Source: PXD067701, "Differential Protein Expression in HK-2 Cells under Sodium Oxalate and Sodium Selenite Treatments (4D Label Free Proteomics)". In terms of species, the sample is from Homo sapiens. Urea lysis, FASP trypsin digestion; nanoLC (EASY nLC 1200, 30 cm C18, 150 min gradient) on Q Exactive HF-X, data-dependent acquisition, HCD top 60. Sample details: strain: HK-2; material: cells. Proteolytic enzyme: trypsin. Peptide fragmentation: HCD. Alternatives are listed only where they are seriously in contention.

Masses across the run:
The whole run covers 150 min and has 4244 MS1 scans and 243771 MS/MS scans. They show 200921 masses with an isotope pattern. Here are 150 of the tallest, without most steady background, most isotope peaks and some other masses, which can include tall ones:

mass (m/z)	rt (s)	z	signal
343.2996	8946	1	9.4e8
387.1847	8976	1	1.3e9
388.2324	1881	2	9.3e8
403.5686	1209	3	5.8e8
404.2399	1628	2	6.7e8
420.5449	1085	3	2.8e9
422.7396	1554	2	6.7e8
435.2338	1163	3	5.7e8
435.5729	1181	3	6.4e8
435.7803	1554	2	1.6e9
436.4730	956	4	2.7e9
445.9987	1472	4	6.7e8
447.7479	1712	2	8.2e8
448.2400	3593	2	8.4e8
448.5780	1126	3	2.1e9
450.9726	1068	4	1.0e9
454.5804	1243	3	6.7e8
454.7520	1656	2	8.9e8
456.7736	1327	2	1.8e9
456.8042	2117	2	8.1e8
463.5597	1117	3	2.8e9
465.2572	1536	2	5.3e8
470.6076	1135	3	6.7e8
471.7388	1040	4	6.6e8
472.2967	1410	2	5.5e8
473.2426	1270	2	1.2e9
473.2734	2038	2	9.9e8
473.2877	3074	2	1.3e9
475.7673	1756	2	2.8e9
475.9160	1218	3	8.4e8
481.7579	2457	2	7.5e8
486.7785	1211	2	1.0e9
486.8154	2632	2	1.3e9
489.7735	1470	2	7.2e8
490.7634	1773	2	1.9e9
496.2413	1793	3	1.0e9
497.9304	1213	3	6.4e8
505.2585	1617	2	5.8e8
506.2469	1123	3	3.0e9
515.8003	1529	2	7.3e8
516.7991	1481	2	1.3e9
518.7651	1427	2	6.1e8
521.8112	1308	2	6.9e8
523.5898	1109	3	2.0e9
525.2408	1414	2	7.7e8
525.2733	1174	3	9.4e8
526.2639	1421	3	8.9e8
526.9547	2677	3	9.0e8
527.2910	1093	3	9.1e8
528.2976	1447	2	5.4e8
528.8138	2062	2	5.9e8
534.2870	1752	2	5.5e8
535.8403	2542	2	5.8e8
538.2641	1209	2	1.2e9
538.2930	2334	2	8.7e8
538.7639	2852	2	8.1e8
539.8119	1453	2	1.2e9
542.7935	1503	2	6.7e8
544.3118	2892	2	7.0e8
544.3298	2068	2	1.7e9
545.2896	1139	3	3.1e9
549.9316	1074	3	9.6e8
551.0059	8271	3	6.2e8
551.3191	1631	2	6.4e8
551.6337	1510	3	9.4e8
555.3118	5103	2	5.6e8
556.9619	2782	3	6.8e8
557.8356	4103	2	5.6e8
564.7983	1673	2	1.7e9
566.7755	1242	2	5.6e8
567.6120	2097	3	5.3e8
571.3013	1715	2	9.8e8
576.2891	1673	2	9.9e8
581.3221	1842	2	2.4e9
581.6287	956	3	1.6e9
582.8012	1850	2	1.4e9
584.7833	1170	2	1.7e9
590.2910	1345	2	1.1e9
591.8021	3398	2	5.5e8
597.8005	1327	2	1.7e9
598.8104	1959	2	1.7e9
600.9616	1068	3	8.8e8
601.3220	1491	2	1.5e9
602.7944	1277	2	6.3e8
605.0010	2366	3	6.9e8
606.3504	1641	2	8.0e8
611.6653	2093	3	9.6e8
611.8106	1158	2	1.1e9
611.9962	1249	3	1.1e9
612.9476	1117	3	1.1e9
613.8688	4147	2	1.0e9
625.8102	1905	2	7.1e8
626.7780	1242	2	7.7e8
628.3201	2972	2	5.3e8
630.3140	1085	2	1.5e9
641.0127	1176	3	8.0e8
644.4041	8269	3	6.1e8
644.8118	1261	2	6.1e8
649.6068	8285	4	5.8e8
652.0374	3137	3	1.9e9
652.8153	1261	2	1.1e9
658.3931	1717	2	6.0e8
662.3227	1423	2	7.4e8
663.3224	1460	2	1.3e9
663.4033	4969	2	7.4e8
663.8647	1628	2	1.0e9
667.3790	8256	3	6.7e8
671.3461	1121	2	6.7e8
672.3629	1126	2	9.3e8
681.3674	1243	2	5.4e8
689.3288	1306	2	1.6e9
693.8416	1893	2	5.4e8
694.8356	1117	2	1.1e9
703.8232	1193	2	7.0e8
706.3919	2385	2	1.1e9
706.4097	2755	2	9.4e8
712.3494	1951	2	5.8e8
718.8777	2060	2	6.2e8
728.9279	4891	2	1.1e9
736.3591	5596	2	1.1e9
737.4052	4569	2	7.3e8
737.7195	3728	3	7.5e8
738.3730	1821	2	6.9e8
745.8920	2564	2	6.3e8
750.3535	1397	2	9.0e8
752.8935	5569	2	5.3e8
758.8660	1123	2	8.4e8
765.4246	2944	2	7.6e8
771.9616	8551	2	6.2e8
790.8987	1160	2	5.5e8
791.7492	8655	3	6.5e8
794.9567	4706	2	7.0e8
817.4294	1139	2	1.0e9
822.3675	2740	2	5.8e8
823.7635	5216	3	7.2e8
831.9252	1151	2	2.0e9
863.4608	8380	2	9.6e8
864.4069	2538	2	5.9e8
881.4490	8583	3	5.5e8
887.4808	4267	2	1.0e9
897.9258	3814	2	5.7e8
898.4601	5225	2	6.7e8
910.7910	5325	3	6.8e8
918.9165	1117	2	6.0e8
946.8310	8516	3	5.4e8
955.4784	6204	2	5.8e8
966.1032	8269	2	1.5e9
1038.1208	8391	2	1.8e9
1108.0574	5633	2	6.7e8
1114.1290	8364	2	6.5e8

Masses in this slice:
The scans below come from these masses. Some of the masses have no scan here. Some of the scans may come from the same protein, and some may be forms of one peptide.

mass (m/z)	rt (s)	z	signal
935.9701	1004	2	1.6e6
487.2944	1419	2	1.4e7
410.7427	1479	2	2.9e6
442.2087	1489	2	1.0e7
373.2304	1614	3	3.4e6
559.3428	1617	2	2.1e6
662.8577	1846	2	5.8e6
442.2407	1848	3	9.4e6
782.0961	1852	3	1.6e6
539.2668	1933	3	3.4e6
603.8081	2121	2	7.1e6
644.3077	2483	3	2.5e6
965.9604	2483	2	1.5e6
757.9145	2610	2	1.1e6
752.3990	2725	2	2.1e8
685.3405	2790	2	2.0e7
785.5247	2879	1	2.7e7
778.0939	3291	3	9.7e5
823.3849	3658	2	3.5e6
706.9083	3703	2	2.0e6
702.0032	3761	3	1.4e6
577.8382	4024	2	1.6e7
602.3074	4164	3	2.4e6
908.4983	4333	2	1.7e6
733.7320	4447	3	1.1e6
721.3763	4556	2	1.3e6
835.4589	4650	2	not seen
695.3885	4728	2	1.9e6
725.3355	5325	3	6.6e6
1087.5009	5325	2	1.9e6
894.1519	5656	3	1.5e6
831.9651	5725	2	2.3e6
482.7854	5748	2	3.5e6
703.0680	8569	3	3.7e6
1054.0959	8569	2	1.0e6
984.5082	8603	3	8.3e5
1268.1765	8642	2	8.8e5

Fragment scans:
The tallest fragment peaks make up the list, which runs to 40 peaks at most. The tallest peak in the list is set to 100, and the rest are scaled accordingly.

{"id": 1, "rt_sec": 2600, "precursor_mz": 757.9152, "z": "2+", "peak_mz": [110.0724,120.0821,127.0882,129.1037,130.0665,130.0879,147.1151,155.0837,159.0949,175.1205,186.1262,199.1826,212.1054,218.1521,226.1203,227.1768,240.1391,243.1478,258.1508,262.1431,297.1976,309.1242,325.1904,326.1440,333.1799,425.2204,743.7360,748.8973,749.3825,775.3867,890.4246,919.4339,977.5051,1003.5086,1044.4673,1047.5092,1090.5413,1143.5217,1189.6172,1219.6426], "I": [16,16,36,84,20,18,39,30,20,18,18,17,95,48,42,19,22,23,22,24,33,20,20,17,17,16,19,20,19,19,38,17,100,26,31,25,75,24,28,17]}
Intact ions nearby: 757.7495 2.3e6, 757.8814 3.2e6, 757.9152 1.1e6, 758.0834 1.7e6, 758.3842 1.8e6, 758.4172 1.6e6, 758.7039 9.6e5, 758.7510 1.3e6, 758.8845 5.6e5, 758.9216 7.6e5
Fragment annotation: y(1) +R (175.1205), y(7) (919.4339), y(8) +Q (1047.5092), b(2) +LL (227.1768), a(2) (199.1826), p-H2O 2+ (748.8973), p-NH3 2+ (749.3825)
Hits:
  LLAAVQDQC(+57.02)VEIR: 90%
From: NBAS subunit of NRZ tethering complex (NBAS, A2RRP1)

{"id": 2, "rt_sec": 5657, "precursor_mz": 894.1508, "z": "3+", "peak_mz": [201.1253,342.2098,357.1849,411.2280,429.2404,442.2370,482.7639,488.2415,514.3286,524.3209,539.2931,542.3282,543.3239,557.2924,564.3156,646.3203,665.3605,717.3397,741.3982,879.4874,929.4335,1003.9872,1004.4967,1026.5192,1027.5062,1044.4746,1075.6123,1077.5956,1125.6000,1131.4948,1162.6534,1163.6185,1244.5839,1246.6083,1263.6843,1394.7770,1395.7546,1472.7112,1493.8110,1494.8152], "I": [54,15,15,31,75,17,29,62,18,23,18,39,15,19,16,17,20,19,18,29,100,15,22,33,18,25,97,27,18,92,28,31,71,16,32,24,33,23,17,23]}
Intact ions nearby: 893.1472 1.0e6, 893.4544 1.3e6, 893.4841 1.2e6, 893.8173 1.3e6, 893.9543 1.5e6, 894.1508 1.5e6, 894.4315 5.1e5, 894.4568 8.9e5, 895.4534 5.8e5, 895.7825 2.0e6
Fragment annotation: y(13) 2+ (717.3397), b(13) (1394.7770)
Hits:
  APSALRLGDRIPFEGANEPDQVSLK: 40%
  TLEDPDLNVRRVALVTFNSAAHNK: 10%
  anything else: 50%
Different peptides fit this precursor.
From: VIP peptides (VIP, P01282), if the peptide is right

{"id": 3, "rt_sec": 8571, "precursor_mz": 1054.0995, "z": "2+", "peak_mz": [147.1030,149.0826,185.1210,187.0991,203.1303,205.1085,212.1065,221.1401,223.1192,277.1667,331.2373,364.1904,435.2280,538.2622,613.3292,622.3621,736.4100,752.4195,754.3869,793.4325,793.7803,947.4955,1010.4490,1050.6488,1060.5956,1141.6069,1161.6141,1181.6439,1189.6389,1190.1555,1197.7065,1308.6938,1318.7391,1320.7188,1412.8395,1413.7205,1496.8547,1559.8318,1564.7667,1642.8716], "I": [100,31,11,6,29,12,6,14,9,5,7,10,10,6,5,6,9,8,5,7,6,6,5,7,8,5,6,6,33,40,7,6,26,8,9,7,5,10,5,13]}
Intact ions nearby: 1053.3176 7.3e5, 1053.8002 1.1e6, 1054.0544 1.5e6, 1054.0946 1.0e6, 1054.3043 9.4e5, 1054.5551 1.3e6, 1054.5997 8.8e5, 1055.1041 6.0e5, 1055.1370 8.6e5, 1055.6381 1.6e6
Fragment annotation: y(3) +ALK (331.2373), y(10) (1050.6488), y(11) +F (1197.7065), b(3) +SLY (364.1904), b(4) +A (435.2280), b(14) (1564.7667)
Hits:
  SLYALFSQFGHVVDIVALK: 90%
From: U2 small nuclear ribonucleoprotein B'' (SNRPB2, P08579)

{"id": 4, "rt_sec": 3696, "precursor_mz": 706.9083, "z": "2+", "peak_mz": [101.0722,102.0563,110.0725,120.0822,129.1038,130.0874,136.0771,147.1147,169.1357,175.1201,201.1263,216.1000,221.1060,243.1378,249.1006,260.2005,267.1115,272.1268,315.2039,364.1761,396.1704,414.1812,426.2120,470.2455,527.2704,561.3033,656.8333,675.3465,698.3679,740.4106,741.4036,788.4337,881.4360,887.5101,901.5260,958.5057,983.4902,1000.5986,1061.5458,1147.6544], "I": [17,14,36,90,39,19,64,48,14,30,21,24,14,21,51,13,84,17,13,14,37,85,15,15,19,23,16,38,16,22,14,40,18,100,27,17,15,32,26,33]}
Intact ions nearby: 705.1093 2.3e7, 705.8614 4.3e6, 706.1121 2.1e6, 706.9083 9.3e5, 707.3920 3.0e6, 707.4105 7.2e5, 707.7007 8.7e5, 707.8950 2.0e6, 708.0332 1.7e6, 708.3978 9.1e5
Fragment annotation: y(1) +K (147.1147), y(2) +L (260.2005), b(2) +SQ (216.1000), b(9) (983.4902), y(1)-H2O (129.1038), y(1)-NH3 (130.0874), Q immonium (101.0722), H immonium (110.0725), F immonium (120.0822)
Hits:
  SQFGHVVDIVALK: 25%
  PNSKVNTDGLVLR: 5%
  anything else: 70%
Different peptides fit this precursor.
From: U2 small nuclear ribonucleoprotein B'' (SNRPB2, P08579), if the peptide is right

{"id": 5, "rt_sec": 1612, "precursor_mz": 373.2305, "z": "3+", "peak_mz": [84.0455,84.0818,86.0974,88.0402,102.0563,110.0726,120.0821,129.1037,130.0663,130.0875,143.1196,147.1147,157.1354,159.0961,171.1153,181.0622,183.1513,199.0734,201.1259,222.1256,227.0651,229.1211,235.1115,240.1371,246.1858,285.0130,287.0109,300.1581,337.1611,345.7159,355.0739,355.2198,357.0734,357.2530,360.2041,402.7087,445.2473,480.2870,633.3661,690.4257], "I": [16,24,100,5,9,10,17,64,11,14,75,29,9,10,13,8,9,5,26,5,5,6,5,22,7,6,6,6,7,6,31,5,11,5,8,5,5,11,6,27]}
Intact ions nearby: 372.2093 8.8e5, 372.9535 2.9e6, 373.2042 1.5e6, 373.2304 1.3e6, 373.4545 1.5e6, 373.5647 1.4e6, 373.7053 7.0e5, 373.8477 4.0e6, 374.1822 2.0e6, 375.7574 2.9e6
Fragment annotation: y(1) +K (147.1147), y(2) +V (246.1858), y(4) +SF (480.2870), y(6) +PI (690.4257), y(6) 2+ (345.7159), b(2) +GL (171.1153), b(3) +E (300.1581), y(1)-H2O (129.1037), y(1)-NH3 (130.0875), a(2) (143.1196), int IS (201.1259), int SF (235.1115), int PISF (445.2473), E-H2O immonium (84.0455), K-NH3 immonium (84.0818), L/I immonium (86.0974), E immonium (102.0563), F immonium (120.0821)
Hits:
  GLEKPISFVK: 99%
From: NBAS subunit of NRZ tethering complex (NBAS, A2RRP1)

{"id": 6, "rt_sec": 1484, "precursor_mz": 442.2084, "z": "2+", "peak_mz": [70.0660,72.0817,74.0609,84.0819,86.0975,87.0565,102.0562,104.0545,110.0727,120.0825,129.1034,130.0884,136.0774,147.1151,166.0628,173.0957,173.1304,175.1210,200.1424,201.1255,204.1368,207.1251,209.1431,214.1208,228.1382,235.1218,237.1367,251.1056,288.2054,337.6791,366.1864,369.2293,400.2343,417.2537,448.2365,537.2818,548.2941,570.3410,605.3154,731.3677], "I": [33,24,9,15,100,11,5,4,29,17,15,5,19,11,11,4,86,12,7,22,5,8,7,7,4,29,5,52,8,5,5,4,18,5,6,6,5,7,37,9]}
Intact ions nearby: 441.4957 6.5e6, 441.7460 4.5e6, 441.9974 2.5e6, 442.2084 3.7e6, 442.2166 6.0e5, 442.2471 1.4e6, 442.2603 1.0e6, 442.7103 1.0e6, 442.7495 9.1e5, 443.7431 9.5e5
Fragment annotation: y(1) +R (175.1210), y(2) +L (288.2054), y(3) +E (417.2537), y(4) +M (548.2941), y(5) +G (605.3154), a(2) (251.1056), L/I immonium (86.0975), E immonium (102.0562), M immonium (104.0545), Y immonium (136.0774)
Hits:
  DYGMELR: 90%
From: 26S proteasome non-ATPase regulatory subunit 12 (PSMD12, O00232)

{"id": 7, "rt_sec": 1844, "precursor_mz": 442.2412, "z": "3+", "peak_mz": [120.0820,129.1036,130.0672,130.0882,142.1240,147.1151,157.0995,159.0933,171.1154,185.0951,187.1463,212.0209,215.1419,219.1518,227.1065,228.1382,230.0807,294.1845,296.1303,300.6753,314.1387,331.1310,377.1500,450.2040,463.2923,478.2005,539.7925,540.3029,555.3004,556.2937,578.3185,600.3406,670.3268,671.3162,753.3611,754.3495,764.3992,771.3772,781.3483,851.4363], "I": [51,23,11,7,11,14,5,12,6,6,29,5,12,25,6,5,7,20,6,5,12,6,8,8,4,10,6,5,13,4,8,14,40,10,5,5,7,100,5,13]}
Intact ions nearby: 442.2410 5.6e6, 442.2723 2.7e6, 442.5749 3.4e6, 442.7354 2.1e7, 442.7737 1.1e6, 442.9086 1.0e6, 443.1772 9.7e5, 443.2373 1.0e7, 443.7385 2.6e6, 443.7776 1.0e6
Fragment annotation: y(1) +K (147.1151), y(4) +TSK (463.2923), y(5) +D (578.3185), y(6) +W (764.3992), y(7) +S (851.4363), y(10) 2+ +GGL (539.7925), y(1)-H2O (129.1036), y(1)-NH3 (130.0882), a(2) (219.1518), int GGL (228.1382), F immonium (120.0820), W immonium (159.0933)
Hits:
  FVGGLSWDTSKK: 90%
From: Heterogeneous nuclear ribonucleoprotein A/B (HNRNPAB, Q99729)

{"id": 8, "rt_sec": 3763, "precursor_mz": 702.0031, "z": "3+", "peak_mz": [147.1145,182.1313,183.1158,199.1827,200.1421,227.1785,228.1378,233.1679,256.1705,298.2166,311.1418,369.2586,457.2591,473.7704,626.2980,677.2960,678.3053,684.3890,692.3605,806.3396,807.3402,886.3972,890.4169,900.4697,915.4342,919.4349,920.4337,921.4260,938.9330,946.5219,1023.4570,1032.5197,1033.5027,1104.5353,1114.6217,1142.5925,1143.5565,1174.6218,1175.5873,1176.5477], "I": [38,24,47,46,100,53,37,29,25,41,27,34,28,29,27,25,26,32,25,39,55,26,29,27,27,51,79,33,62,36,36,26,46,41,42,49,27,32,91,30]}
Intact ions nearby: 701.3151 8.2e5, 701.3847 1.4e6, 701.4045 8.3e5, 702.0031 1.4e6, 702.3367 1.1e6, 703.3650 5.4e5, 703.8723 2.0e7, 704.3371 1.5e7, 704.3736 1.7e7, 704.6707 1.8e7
Fragment annotation: y(1) +K (147.1145), y(7) (886.3972), y(8) +H (1023.4570), y(15) 2+ (890.4169), y(16) 2+ +P (938.9330), b(2) +QV (228.1378), a(2) (200.1421)
Hits:
  QVPGSSPEWLHAYDVC(+57.02)MK: 60%
  anything else: 40%
From: NBAS subunit of NRZ tethering complex (NBAS, A2RRP1), if the peptide is right

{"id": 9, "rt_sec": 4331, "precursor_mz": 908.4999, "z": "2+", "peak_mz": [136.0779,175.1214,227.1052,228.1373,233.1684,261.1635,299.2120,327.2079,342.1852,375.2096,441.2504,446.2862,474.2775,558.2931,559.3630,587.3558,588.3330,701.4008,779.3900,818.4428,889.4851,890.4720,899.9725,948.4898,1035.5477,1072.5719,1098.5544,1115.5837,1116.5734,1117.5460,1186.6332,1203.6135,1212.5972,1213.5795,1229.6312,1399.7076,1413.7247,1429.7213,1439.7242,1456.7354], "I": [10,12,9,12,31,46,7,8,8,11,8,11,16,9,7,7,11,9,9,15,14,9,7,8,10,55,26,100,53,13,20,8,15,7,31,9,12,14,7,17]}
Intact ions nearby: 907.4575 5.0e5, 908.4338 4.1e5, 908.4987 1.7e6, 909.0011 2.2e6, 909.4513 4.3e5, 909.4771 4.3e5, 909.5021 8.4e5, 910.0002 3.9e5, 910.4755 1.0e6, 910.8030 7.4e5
Fragment annotation: y(1) +R (175.1214), y(6) (818.4428), y(7) +A (889.4851), y(9) +PE (1115.5837), y(9) 2+ (558.2931), y(10) +N (1229.6312), y(12) +GL (1399.7076), y(13) +G (1456.7354), b(2) +IF (261.1635), b(5) +VGG (474.2775), b(6) +L (587.3558), b(7) +N (701.4008), y(9)-NH3 (1098.5544), y(10)-NH3 (1212.5972), y(13)-NH3 (1439.7242), a(2) (233.1684), a(6) (559.3630), p-NH3 2+ (899.9725), int PE (227.1052), int LN (228.1373), int VGGL (327.2079)
Hits:
  IFVGGLNPEATEEK(+43.01)IR: 85%
  anything else: 15%
From: a variant or close relative of Heterogeneous nuclear ribonucleoprotein A/B (HNRNPAB, Q99729)

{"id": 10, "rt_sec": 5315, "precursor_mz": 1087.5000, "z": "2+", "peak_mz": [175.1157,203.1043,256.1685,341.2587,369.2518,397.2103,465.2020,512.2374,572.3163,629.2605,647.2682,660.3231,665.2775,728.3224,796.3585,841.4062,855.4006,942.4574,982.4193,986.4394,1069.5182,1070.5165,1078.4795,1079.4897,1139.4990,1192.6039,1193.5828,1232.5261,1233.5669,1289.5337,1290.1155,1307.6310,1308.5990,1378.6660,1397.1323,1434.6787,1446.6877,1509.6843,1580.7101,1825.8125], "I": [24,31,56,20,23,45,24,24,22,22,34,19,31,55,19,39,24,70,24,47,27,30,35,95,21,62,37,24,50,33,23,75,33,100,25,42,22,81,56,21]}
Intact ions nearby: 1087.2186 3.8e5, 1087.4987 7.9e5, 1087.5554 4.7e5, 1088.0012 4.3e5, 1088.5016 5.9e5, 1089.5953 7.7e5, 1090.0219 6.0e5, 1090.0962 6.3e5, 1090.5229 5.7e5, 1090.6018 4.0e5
Fragment annotation: y(3) +SYK (397.2103), y(4) +D (512.2374), y(6) +SE (728.3224), y(7) +L (841.4062), y(8) +T (942.4574), y(9) +H (1079.4897), y(10) +L (1192.6039), y(11) +D (1307.6310), y(12) +A (1378.6660), y(13) +M (1509.6843), y(14) +A (1580.7101), y(15) 2+ +E (855.4006), y(17) 2+ +FD (986.4394), b(2) +TT (203.1043), b(4) +FD (465.2020), b(6) +EA (665.2775), b(11) (1232.5261), b(13) +TL (1446.6877), b(6)-H2O (647.2682), p-H2O 2+ (1078.4795)
Hits:
  TTFDEAMADLHTLSEDSYK: 99%
From: 14-3-3 protein sigma (SFN, P31947)

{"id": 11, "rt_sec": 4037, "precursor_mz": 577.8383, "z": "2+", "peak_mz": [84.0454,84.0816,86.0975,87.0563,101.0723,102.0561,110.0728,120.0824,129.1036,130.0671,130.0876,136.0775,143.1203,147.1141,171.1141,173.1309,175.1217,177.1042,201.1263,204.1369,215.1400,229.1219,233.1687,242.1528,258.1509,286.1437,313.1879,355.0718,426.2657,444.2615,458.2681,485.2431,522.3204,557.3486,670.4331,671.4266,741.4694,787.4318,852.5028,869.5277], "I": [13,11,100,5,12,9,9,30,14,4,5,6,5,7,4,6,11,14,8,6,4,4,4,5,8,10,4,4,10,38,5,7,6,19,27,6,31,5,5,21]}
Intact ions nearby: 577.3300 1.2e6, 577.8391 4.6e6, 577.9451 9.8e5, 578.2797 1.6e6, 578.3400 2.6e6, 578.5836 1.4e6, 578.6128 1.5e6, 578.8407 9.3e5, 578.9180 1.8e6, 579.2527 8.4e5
Fragment annotation: -
Hits: no peptide assigned

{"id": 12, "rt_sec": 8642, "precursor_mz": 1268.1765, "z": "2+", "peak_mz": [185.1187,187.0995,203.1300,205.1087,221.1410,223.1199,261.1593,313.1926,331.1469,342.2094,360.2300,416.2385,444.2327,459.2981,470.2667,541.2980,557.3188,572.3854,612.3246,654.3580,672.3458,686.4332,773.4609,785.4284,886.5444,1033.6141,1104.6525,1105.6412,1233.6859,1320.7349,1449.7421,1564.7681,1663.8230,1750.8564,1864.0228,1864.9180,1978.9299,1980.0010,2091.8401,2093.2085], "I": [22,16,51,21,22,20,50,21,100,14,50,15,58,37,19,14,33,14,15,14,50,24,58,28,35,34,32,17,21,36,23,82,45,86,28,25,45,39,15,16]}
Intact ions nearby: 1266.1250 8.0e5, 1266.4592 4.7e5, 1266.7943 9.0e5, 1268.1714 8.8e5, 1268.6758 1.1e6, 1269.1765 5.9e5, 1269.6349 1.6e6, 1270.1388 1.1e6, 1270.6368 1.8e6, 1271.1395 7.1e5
Fragment annotation: y(2) +NK (261.1593), y(3) +V (360.2300), y(4) +V (459.2981), y(5) +L (572.3854), y(6) +N (686.4332), y(7) +S (773.4609), y(8) +L (886.5444), y(9) +F (1033.6141), y(10) +A (1104.6525), y(11) +E (1233.6859), y(12) +S (1320.7349), y(17) (1864.0228), b(3) +MAQ (331.1469), b(4) +L (444.2327), b(5) +L (557.3188), b(6) +D (672.3458), b(7) +L (785.4284), a(4) (416.2385), int AQL (313.1926), int QLLD (470.2667)
Hits:
  MAQLLDLSVDESEAFLSNLVVNK: 99%
From: 26S proteasome non-ATPase regulatory subunit 12 (PSMD12, O00232)

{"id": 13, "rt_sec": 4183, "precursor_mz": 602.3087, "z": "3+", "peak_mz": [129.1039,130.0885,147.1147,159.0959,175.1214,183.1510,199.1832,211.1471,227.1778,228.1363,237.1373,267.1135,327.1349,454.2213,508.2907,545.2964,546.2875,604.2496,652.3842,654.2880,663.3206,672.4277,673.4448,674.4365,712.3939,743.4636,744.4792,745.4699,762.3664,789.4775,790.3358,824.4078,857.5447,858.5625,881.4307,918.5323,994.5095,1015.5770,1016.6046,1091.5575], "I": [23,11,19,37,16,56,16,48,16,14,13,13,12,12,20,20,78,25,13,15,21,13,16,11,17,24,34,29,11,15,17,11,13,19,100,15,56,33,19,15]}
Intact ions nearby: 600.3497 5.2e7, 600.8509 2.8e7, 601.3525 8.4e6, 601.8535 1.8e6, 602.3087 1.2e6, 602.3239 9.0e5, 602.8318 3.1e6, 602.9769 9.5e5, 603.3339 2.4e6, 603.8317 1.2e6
Fragment annotation: y(1) +K (147.1147), y(7) (789.4775), y(8) +E (918.5323), y(9) +P (1015.5770), y(9) 2+ (508.2907), b(2) +HE (267.1135), b(5) +HEA (604.2496), b(6) +W (790.3358), y(1)-H2O (129.1039), y(1)-NH3 (130.0885), W immonium (159.0959)
Hits:
  HEHEAWPEDLISLTK: 99%
From: NBAS subunit of NRZ tethering complex (NBAS, A2RRP1)

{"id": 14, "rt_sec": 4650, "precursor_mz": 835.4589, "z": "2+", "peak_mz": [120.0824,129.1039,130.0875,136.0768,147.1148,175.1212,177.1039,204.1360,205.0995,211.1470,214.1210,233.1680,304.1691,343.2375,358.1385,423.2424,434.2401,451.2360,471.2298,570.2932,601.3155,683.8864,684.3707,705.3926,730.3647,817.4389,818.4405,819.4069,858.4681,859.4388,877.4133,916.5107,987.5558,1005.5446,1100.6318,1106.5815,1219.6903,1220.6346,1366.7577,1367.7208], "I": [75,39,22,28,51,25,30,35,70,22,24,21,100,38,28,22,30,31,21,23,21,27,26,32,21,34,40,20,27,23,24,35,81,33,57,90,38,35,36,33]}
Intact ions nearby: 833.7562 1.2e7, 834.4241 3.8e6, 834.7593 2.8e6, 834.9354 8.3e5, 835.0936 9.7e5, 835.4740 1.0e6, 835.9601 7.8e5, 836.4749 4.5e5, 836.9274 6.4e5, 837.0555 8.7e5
Fragment annotation: y(1) +K (147.1148), y(3) +PV (343.2375), y(5) +EE (601.3155), y(6) +E (730.3647), y(7) +K (858.4681), y(8) +F (1005.5446), y(9) +T (1106.5815), y(10) +I (1219.6903), y(11) +F (1366.7577), y(11) 2+ (683.8864), b(2) +GF (205.0995), b(3) +V (304.1691), b(4) +F (451.2360), y(1)-H2O (129.1039), y(1)-NH3 (130.0875), a(2) (177.1039), a(4) (423.2424), F immonium (120.0824)
Hits:
  GFVFITFKEEEPVK: 99%
From: Heterogeneous nuclear ribonucleoprotein A/B (HNRNPAB, Q99729)

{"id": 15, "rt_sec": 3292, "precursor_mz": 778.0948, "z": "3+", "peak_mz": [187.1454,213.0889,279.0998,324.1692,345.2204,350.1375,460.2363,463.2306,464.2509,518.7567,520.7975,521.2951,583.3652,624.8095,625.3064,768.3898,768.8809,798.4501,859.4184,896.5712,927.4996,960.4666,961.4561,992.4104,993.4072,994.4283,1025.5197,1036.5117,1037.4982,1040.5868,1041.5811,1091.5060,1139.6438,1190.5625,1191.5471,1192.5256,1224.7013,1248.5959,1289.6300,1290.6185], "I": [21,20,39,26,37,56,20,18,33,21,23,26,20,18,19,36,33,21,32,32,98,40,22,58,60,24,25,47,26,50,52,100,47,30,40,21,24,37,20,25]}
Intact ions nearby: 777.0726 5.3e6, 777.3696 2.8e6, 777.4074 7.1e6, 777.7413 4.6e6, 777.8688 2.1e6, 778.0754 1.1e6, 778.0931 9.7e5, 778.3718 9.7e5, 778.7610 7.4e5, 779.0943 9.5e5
Fragment annotation: y(8) (896.5712), y(11) +PC(+57.02)A (1224.7013), b(3) +SVH (324.1692)
Hits:
  SVHISTPEKEPC(+57.02)APLTIPSIR: 60%
  anything else: 40%
From: Protein ITPRID2 (ITPRID2, P28290), if the peptide is right

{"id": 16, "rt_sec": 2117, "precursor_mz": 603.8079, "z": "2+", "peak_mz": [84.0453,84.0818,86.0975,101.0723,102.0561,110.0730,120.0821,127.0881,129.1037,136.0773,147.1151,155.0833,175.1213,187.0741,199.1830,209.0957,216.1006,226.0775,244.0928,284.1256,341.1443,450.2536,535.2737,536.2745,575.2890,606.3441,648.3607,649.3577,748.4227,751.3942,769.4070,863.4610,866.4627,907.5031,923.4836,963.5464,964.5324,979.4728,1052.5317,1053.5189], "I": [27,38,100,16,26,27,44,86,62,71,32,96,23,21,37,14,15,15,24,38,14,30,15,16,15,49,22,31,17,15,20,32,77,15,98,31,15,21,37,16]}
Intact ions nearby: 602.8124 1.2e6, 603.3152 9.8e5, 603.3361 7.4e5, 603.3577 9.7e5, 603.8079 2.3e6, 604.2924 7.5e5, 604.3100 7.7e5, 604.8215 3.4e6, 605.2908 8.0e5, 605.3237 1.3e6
Fragment annotation: y(1) +R (175.1213), y(4) +FAG (450.2536), y(6) +GV (606.3441), y(7) +Y (769.4070), y(8) +P (866.4627), y(9) +G (923.4836), y(10) +E (1052.5317), y(11) 2+ +P (575.2890), b(2) +GP (155.0833), b(3) +E (284.1256), b(4) +G (341.1443), a(2) (127.0881), int EG (187.0741), E-H2O immonium (84.0453), E immonium (102.0561), F immonium (120.0821), Y immonium (136.0773)
Hits:
  GPEGPYGVFAGR: 99%
From: Membrane-associated progesterone receptor component 1 (PGRMC1, O00264)

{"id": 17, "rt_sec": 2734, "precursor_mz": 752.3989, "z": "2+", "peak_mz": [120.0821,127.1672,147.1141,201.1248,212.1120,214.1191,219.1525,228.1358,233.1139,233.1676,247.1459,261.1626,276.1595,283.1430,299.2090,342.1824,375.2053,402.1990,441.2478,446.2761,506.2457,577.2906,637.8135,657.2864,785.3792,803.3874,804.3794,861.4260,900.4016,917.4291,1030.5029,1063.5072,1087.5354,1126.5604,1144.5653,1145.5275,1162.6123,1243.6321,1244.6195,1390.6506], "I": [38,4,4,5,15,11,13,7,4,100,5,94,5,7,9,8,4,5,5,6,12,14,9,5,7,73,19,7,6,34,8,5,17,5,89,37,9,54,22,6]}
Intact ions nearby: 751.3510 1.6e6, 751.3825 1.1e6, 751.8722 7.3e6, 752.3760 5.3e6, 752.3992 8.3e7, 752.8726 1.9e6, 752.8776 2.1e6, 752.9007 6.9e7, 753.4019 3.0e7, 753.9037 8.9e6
Against scan 9, this peptide measures about 312.20 Da lighter. Recurring here: that scan's b(2). Shifted by that mass, divided by the ion's charge: that scan's y(6) to 506.2457 (y(4) here), y(7) to 577.2906 (y(5) here), y(9) to 803.3874 (y(7) here), y(9) 2+ to 402.1990 (y(7) 2+ here), y(10) to 917.4291 (y(8) here).
Fragment annotation: y(1) +K (147.1141), y(2) +E (276.1595), y(4) +TE (506.2457), y(5) +A (577.2906), y(7) +PE (803.3874), y(7) 2+ (402.1990), y(8) +N (917.4291), y(9) +L (1030.5029), y(10) +G (1087.5354), y(11) +G (1144.5653), y(12) +V (1243.6321), b(2) +IF (261.1626), y(7)-H2O (785.3792), y(8)-NH3 (900.4016), y(11)-H2O (1126.5604), a(2) (233.1676), int VGG (214.1191), int FV-CO (219.1525), int LN (228.1358), int FV (247.1459), int GGLN (342.1824), F immonium (120.0821)
Hits:
  IFVGGLNPEATEEK: 99%
From: a variant or close relative of Heterogeneous nuclear ribonucleoprotein A/B (HNRNPAB, Q99729)

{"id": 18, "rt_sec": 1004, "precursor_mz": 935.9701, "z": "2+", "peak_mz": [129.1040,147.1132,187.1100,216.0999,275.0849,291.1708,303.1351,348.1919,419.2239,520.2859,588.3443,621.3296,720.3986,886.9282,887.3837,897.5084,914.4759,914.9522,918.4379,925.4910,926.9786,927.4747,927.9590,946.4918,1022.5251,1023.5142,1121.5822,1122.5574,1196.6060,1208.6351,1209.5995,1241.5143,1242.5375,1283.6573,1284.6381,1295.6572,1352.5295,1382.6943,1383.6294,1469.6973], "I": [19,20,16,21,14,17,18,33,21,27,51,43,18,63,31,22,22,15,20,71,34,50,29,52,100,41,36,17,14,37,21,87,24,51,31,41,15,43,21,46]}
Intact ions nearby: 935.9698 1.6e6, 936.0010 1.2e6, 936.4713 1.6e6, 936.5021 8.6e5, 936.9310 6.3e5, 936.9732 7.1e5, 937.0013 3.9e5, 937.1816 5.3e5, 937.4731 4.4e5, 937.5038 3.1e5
Fragment annotation: y(1) +K (147.1132), y(3) +SG (291.1708), y(4) +G (348.1919), y(5) +A (419.2239), y(6) +T (520.2859), y(7) +T (621.3296), y(8) +V (720.3986), y(11) +SSQ (1022.5251), y(12) +V (1121.5822), y(13) +S (1208.6351), y(14) +S (1295.6572), y(15) +S (1382.6943), b(2) +VS (187.1100), y(1)-H2O (129.1040), b(10)-H2O (918.4379), int AGS (216.0999), int SSQ (303.1351)
Hits:
  VSSQSSSSVSSQVTTAGSGK: 99%
From: CDKN2A-interacting protein (CDKN2AIP, Q9NXV6)

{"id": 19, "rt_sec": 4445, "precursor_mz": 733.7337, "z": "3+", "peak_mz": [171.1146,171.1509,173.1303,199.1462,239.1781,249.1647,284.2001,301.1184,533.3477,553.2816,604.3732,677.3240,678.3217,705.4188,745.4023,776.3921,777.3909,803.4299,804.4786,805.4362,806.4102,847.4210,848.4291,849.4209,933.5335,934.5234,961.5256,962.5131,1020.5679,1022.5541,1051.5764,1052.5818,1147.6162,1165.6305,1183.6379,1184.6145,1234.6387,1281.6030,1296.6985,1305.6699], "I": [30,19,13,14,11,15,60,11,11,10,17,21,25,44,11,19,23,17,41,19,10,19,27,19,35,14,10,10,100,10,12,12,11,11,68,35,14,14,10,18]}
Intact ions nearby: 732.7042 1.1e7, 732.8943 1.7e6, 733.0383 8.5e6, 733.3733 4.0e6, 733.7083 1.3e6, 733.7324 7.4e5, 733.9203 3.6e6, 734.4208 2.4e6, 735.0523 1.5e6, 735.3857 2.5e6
Fragment annotation: y(4) (553.2816), y(6) +HL (803.4299), y(10) (1147.6162), y(11) +S (1234.6387), y(12) +A (1305.6699), y(14) 2+ +AL (745.4023), b(11) (1052.5818), b(19) 2+ (962.5131)
Hits:
  SPNAQVLALASGSSIHLYNTR: 90%
From: Transducin beta-like protein 2 (TBL2, Q9Y4P3)

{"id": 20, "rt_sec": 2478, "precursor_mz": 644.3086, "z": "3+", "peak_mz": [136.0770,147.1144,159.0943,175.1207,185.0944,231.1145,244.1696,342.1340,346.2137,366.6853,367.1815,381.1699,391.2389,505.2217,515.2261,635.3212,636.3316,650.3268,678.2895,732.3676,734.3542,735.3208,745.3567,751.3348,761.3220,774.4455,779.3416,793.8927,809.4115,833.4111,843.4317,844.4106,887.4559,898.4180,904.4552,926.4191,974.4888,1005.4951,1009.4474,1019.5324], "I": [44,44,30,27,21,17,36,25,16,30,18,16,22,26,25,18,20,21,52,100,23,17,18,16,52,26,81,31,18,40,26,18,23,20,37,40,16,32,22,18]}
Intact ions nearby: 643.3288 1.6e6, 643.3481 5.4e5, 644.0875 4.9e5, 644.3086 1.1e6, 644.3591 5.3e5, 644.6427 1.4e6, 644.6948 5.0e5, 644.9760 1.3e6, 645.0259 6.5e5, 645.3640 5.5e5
Fragment annotation: y(1) +K (147.1144), y(2) +P (244.1696), y(3) +F (391.2389), y(6) +PED (732.3676), y(6) 2+ (366.6853), y(7) +T (833.4111), y(8) +A (904.4552), y(9) +T (1005.4951), b(5) (515.2261), b(6) +Y (678.2895), b(7) +T (779.3416), b(8) +F (926.4191), b(7)-H2O (761.3220), b(7)-H2O 2+ (381.1699), b(9)-H2O (1009.4474), b(9)-H2O 2+ (505.2217), a(8) (898.4180), int PED (342.1340), Y immonium (136.0770)
Hits:
  REDGGYTFTATPEDFPK: 99%
From: Transducin beta-like protein 2 (TBL2, Q9Y4P3)

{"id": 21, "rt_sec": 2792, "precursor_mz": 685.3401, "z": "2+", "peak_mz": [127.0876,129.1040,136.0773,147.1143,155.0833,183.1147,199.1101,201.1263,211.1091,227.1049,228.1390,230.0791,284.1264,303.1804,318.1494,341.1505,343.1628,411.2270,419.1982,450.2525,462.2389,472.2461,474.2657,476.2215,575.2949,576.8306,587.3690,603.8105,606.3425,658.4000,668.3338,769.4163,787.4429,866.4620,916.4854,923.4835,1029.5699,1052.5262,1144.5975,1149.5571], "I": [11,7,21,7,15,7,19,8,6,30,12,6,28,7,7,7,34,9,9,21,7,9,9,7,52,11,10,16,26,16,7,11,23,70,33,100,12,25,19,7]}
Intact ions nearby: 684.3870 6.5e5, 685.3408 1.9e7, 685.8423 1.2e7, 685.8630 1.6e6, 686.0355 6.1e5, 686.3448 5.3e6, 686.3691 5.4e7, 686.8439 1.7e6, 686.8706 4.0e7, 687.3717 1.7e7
Against scan 16, this peptide measures about 163.06 Da heavier. Shared peaks include scan 16's y(4), y(6), y(8), y(9), y(10) and y(11) 2+. Shifted by that mass: that scan's b(2) to 318.1494 (b(3) here).
Fragment annotation: y(3) +AGR (303.1804), y(4) +F (450.2525), y(6) +GV (606.3425), y(8) +PY (866.4620), y(9) +G (923.4835), y(10) +E (1052.5262), y(11) 2+ +P (575.2949), y(12) 2+ +G (603.8105), b(3) +YGP (318.1494), int GP-CO (127.0876), int GP (155.0833), int PE-CO (199.1101), int PE (227.1049), int GPE (284.1264), int GPEG (341.1505), Y immonium (136.0773)
Hits:
  YGPEGPYGVFAGR: 99%
From: Membrane-associated progesterone receptor component 1 (PGRMC1, O00264)

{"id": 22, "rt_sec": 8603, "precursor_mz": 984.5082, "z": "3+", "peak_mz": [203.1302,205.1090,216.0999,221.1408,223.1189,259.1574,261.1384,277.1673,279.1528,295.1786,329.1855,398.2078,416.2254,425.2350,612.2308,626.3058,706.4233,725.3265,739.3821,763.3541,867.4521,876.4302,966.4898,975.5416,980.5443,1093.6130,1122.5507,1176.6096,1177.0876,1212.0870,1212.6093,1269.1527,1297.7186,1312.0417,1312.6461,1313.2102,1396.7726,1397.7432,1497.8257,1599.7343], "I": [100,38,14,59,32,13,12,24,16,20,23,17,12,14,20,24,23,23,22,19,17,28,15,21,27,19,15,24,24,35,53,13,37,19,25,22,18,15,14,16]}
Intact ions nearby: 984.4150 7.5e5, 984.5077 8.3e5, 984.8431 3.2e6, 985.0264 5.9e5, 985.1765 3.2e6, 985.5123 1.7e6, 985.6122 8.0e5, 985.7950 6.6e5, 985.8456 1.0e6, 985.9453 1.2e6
Fragment annotation: y(5) (626.3058), y(6) +L (739.3821), y(7) +Q (867.4521), y(8) +L (980.5443), y(9) +I (1093.6130), y(11) +GF (1297.7186), y(12) +V (1396.7726), y(13) +T (1497.8257), y(21) 2+ (1212.0870), b(3) +TVQ (329.1855), b(4) +S (416.2254), y(17)-H2O 2+ (966.4898), b(4)-H2O (398.2078)
Hits:
  TVQSLAC(+57.02)LEEADHTVGFILQLSNFMK: 90%
From: Nucleoporin NUP188 (NUP188, Q5SRE5)

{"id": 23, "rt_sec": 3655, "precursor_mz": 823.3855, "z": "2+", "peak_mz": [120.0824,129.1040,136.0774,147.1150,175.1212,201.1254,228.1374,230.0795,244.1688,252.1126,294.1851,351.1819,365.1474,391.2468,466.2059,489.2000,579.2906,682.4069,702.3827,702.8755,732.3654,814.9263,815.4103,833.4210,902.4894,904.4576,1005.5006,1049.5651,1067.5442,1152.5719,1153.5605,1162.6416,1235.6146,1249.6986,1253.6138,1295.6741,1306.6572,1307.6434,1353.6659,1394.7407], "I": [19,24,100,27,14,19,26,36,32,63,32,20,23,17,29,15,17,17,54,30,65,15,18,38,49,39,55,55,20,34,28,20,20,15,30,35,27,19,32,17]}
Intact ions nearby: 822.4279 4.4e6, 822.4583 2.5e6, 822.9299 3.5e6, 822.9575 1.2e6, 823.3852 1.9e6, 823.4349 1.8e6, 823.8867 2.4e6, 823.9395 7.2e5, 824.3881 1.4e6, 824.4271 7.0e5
Relative to scan 20, this peptide measures about 285.15 Da lighter. The peaks in common include scan 20's y(1), y(2), y(6), y(7), y(8) and y(9). Moved by the same mass: scan 20's b(5) to 230.0795 (b(3) here).
Fragment annotation: y(1) +K (147.1150), y(2) +P (244.1688), y(6) (732.3654), y(7) +T (833.4210), y(8) +A (904.4576), y(9) +T (1005.5006), y(10) +F (1152.5719), y(11) +T (1253.6138), b(3) +DGG (230.0795), y(1)-H2O (129.1040), y(7)-H2O (815.4103), y(11)-H2O (1235.6146), F immonium (120.0824), Y immonium (136.0774)
Hits:
  DGGYTFTATPEDFPK: 99%
From: Transducin beta-like protein 2 (TBL2, Q9Y4P3)

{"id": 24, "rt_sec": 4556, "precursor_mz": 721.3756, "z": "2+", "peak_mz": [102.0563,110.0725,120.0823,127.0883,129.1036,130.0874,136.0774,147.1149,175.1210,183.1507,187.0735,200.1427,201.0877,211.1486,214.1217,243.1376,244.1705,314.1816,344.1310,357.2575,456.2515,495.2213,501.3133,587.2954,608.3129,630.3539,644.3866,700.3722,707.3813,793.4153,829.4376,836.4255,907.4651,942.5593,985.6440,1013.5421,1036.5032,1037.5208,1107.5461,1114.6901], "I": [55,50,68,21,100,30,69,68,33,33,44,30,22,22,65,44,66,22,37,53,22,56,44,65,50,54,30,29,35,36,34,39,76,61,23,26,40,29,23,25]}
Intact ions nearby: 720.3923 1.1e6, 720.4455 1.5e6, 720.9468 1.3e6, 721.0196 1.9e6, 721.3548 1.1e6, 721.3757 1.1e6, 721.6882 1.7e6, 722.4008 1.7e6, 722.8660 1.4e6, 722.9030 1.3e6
Fragment annotation: y(1) +K (147.1149), y(2) +P (244.1705), y(5) +PMD (587.2954), y(6) +L (700.3722), y(7) +E (829.4376), y(9) +AI (1013.5421), b(2) +GE (187.0735), y(1)-H2O (129.1036), y(1)-NH3 (130.0874), E immonium (102.0563)
Hits:
  GEIEAIELPMDPK: 90%
From: Heterogeneous nuclear ribonucleoprotein A/B (HNRNPAB, Q99729)

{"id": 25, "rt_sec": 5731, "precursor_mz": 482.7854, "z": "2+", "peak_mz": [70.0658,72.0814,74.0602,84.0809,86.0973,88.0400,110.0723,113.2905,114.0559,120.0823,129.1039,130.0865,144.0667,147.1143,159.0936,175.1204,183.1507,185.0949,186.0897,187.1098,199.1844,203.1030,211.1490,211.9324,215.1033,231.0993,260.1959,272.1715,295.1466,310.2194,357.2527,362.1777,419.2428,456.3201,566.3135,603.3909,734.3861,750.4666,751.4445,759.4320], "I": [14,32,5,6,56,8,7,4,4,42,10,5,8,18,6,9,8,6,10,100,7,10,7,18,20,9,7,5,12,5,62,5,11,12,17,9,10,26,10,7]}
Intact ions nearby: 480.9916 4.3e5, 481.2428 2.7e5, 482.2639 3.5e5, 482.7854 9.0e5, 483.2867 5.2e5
Fragment annotation: y(1) +K (147.1143), y(2) +L (260.1959), y(3) +P (357.2527), y(4) +V (456.3201), y(5) +F (603.3909), y(6) +F (750.4666), b(2) +DV (215.1033), b(3) +F (362.1777), y(1)-H2O (129.1039), y(1)-NH3 (130.0865), a(1) (88.0400), a(2) (187.1098), int FF (295.1466), P immonium (70.0658), V immonium (72.0814), K-NH3 immonium (84.0809), L/I immonium (86.0973), F immonium (120.0823)
Hits:
  DVFFVPLK: 99%
From: CDKN2A-interacting protein (CDKN2AIP, Q9NXV6)

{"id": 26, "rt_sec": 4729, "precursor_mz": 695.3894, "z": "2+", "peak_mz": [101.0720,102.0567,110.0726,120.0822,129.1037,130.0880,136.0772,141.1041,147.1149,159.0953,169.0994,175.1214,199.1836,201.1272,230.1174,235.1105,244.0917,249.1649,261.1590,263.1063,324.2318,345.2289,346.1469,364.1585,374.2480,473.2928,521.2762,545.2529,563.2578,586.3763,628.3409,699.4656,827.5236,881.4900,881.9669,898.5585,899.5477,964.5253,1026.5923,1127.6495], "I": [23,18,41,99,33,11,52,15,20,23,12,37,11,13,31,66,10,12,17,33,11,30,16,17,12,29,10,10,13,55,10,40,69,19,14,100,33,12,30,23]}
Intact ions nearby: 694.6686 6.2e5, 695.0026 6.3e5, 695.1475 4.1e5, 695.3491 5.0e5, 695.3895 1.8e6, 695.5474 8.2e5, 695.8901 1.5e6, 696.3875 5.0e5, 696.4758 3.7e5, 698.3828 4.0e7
Fragment annotation: y(1) +R (175.1214), y(3) +GL (345.2289), y(4) +Q (473.2928), y(5) +L (586.3763), y(6) +I (699.4656), y(7) +Q (827.5236), y(8) +A (898.5585), b(2) +DF (263.1063), b(3) +T (364.1585), b(5) +QA (563.2578), b(3)-H2O (346.1469), a(2) (235.1105), int TQ (230.1174), Q immonium (101.0720), F immonium (120.0822)
Hits:
  DFTQAQILQGLR: 99%
From: NBAS subunit of NRZ tethering complex (NBAS, A2RRP1)

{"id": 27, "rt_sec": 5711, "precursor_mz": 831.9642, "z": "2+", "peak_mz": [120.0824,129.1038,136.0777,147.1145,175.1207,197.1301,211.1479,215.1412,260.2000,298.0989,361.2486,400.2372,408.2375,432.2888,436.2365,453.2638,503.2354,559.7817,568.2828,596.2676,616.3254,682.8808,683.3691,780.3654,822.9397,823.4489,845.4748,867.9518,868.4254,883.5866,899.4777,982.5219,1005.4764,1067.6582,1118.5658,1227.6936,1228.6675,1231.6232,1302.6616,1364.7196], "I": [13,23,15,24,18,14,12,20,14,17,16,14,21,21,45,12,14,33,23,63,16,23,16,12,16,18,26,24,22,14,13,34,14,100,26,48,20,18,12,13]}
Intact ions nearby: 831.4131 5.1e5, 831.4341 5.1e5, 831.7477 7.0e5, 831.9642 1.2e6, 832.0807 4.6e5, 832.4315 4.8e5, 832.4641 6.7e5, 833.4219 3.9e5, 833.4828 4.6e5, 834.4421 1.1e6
Fragment annotation: y(1) +R (175.1207), y(3) +PQ (400.2372), y(7) (845.4748), y(8) +H (982.5219), b(2) +PL (211.1479), p-H2O 2+ (822.9397), p-NH3 2+ (823.4489), F immonium (120.0824)
Hits:
  PLLDELHGFLQPQR: 75%
  anything else: 25%
From: Torsin-4A (TOR4A, Q9NXH8), if the peptide is right

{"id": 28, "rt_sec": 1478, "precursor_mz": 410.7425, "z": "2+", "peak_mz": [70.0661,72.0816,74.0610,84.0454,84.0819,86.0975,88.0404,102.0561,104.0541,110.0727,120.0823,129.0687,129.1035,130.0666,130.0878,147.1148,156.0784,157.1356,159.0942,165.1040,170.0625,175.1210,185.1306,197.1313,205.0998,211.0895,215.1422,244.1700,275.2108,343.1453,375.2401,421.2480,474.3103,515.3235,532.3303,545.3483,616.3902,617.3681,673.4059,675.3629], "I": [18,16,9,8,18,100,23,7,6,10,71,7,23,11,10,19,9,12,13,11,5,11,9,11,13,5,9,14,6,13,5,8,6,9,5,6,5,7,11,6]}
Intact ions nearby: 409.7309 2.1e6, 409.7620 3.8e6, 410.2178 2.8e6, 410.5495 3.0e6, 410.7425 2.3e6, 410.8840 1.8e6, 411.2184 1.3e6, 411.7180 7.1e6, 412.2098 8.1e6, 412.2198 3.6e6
Fragment annotation: y(1) +R (175.1210), y(3) +LS (375.2401), y(4) +V (474.3103), y(5) +A (545.3483), y(6) +A (616.3902), y(7) +G (673.4059), b(2) +FG (205.0998), int GA (129.0687), V immonium (72.0816), L/I immonium (86.0975), F immonium (120.0823)
Hits:
  FGAAVLSR: 95%
From: Rho guanine nucleotide exchange factor 16 (ARHGEF16, Q5VV41)

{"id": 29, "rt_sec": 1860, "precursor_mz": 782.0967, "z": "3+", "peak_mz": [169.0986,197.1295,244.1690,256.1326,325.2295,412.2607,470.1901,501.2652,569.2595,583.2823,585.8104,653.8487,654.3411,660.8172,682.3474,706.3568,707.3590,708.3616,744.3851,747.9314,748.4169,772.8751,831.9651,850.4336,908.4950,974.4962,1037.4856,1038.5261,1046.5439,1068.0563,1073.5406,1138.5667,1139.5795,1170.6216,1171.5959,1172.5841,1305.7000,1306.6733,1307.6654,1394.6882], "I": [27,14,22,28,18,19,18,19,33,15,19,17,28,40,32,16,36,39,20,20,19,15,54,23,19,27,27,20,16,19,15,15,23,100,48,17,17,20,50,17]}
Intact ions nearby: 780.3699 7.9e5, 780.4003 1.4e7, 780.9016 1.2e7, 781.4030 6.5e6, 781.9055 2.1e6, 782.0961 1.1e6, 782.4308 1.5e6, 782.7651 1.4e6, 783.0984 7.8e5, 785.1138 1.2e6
Fragment annotation: y(2) +PK (244.1690), y(4) +PA (412.2607), y(10) (974.4962), y(11) +V (1073.5406), y(12) +P (1170.6216), y(12) 2+ (585.8104), y(15) 2+ +PVK (747.9314), y(17) 2+ +PA (831.9651), b(5) (583.2823), b(6) +V (682.3474), b(8) +PA (850.4336), b(10) +PV (1046.5439), y(7)-NH3 (654.3411), int SAP (256.1326), int PVK (325.2295), int PENE (470.1901), int PENEV (569.2595)
Hits:
  IPENEVPAPVKPVTDSTSAPAPK: 90%
From: Intersectin-1 (ITSN1, Q15811)

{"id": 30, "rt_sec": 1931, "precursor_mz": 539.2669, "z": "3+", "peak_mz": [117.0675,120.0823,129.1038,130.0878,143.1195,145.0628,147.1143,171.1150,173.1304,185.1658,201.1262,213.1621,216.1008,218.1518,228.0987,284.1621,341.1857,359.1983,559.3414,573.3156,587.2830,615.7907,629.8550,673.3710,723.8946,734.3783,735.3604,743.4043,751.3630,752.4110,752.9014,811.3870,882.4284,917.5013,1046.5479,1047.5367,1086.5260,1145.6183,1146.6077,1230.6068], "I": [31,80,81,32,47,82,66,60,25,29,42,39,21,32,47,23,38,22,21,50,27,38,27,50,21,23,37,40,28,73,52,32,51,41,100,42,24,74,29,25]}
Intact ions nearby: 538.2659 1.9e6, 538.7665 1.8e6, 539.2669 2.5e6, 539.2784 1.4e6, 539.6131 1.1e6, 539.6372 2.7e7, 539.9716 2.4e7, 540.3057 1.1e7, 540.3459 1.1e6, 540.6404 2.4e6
Fragment annotation: y(1) +K (147.1143), y(2) +A (218.1518), y(14) 2+ (751.3630), y(1)-H2O (129.1038), y(1)-NH3 (130.0878), y(2)-NH3 (201.1262), y(8)-H2O (882.4284)
Hits:
  NSSAVEQDHAK(+43.01)TSAK: 35%
  anything else: 65%
From: CDKN2A-interacting protein (CDKN2AIP, Q9NXV6), if the peptide is right

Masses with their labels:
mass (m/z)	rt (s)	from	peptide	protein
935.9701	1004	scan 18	VSSQSSSSVSSQVTTAGSGK	CDKN2AIP
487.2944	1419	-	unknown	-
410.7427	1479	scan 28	FGAAVLSR	ARHGEF16
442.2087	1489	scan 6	DYGMELR	PSMD12
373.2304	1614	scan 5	GLEKPISFVK	NBAS
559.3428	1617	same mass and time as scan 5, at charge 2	GLEKPISFVK	NBAS
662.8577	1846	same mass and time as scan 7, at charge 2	FVGGLSWDTSKK	HNRNPAB
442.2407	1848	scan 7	FVGGLSWDTSKK	HNRNPAB
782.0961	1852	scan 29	IPENEVPAPVKPVTDSTSAPAPK	ITSN1
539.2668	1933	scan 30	NSSAVEQDHAK(+43.01)TSAK (only a guess)	CDKN2AIP, if the peptide is right
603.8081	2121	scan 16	GPEGPYGVFAGR	PGRMC1
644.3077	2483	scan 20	REDGGYTFTATPEDFPK	TBL2
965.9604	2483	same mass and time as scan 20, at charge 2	REDGGYTFTATPEDFPK	TBL2
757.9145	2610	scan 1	LLAAVQDQC(+57.02)VEIR	NBAS
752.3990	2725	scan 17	IFVGGLNPEATEEK	a variant or close relative of HNRNPAB
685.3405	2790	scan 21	YGPEGPYGVFAGR	PGRMC1
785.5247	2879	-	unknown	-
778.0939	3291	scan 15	SVHISTPEKEPC(+57.02)APLTIPSIR (uncertain)	ITPRID2, if the peptide is right
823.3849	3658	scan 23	DGGYTFTATPEDFPK	TBL2
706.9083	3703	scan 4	SQFGHVVDIVALK (only a guess)	SNRPB2, if the peptide is right
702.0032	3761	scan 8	QVPGSSPEWLHAYDVC(+57.02)MK (uncertain)	NBAS, if the peptide is right
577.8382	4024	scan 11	unknown	-
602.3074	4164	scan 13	HEHEAWPEDLISLTK	NBAS
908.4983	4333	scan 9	IFVGGLNPEATEEK(+43.01)IR	a variant or close relative of HNRNPAB
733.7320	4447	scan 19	SPNAQVLALASGSSIHLYNTR	TBL2
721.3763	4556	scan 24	GEIEAIELPMDPK	HNRNPAB
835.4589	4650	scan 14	GFVFITFKEEEPVK	HNRNPAB
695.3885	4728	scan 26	DFTQAQILQGLR	NBAS
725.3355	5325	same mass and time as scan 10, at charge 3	TTFDEAMADLHTLSEDSYK	SFN
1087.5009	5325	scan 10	TTFDEAMADLHTLSEDSYK	SFN
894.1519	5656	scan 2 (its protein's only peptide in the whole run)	APSALRLGDRIPFEGANEPDQVSLK (only a guess)	VIP, if the peptide is right (rests on one peptide)
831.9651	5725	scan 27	PLLDELHGFLQPQR (uncertain)	TOR4A, if the peptide is right
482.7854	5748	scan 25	DVFFVPLK	CDKN2AIP
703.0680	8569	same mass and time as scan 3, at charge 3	SLYALFSQFGHVVDIVALK	SNRPB2
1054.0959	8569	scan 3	SLYALFSQFGHVVDIVALK	SNRPB2
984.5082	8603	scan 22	TVQSLAC(+57.02)LEEADHTVGFILQLSNFMK	NUP188
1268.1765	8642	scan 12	MAQLLDLSVDESEAFLSNLVVNK	PSMD12

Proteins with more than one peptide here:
- Scans 1, 5, 13 and 26: 4 peptides of NBAS subunit of NRZ tethering complex (NBAS, A2RRP1). These scans cover residues 100-112, 1054-1063, 1616-1630 and 1641-1652 of its 2371 residues. Scan 8 may belong here too.
- Scans 6 and 12: 2 peptides of 26S proteasome non-ATPase regulatory subunit 12 (PSMD12, O00232). These scans cover residues 323-329 and 378-400 of its 456 residues.
- Scans 7, 9, 14, 17 and 24: 5 peptides of Heterogeneous nuclear ribonucleoprotein A/B (HNRNPAB, Q99729) or of its close relatives.
- Scans 16 and 21: 2 peptides of Membrane-associated progesterone receptor component 1 (PGRMC1, O00264). These scans cover residues 107-119 of its 195 residues.
- Scans 18 and 25: 2 peptides of CDKN2A-interacting protein (CDKN2AIP, Q9NXV6). These scans cover residues 210-229 and 479-486 of its 580 residues. Scan 30 may belong here too.
- Scans 19, 20 and 23: 3 peptides of Transducin beta-like protein 2 (TBL2, Q9Y4P3). These scans cover residues 169-185 and 340-360 of its 447 residues.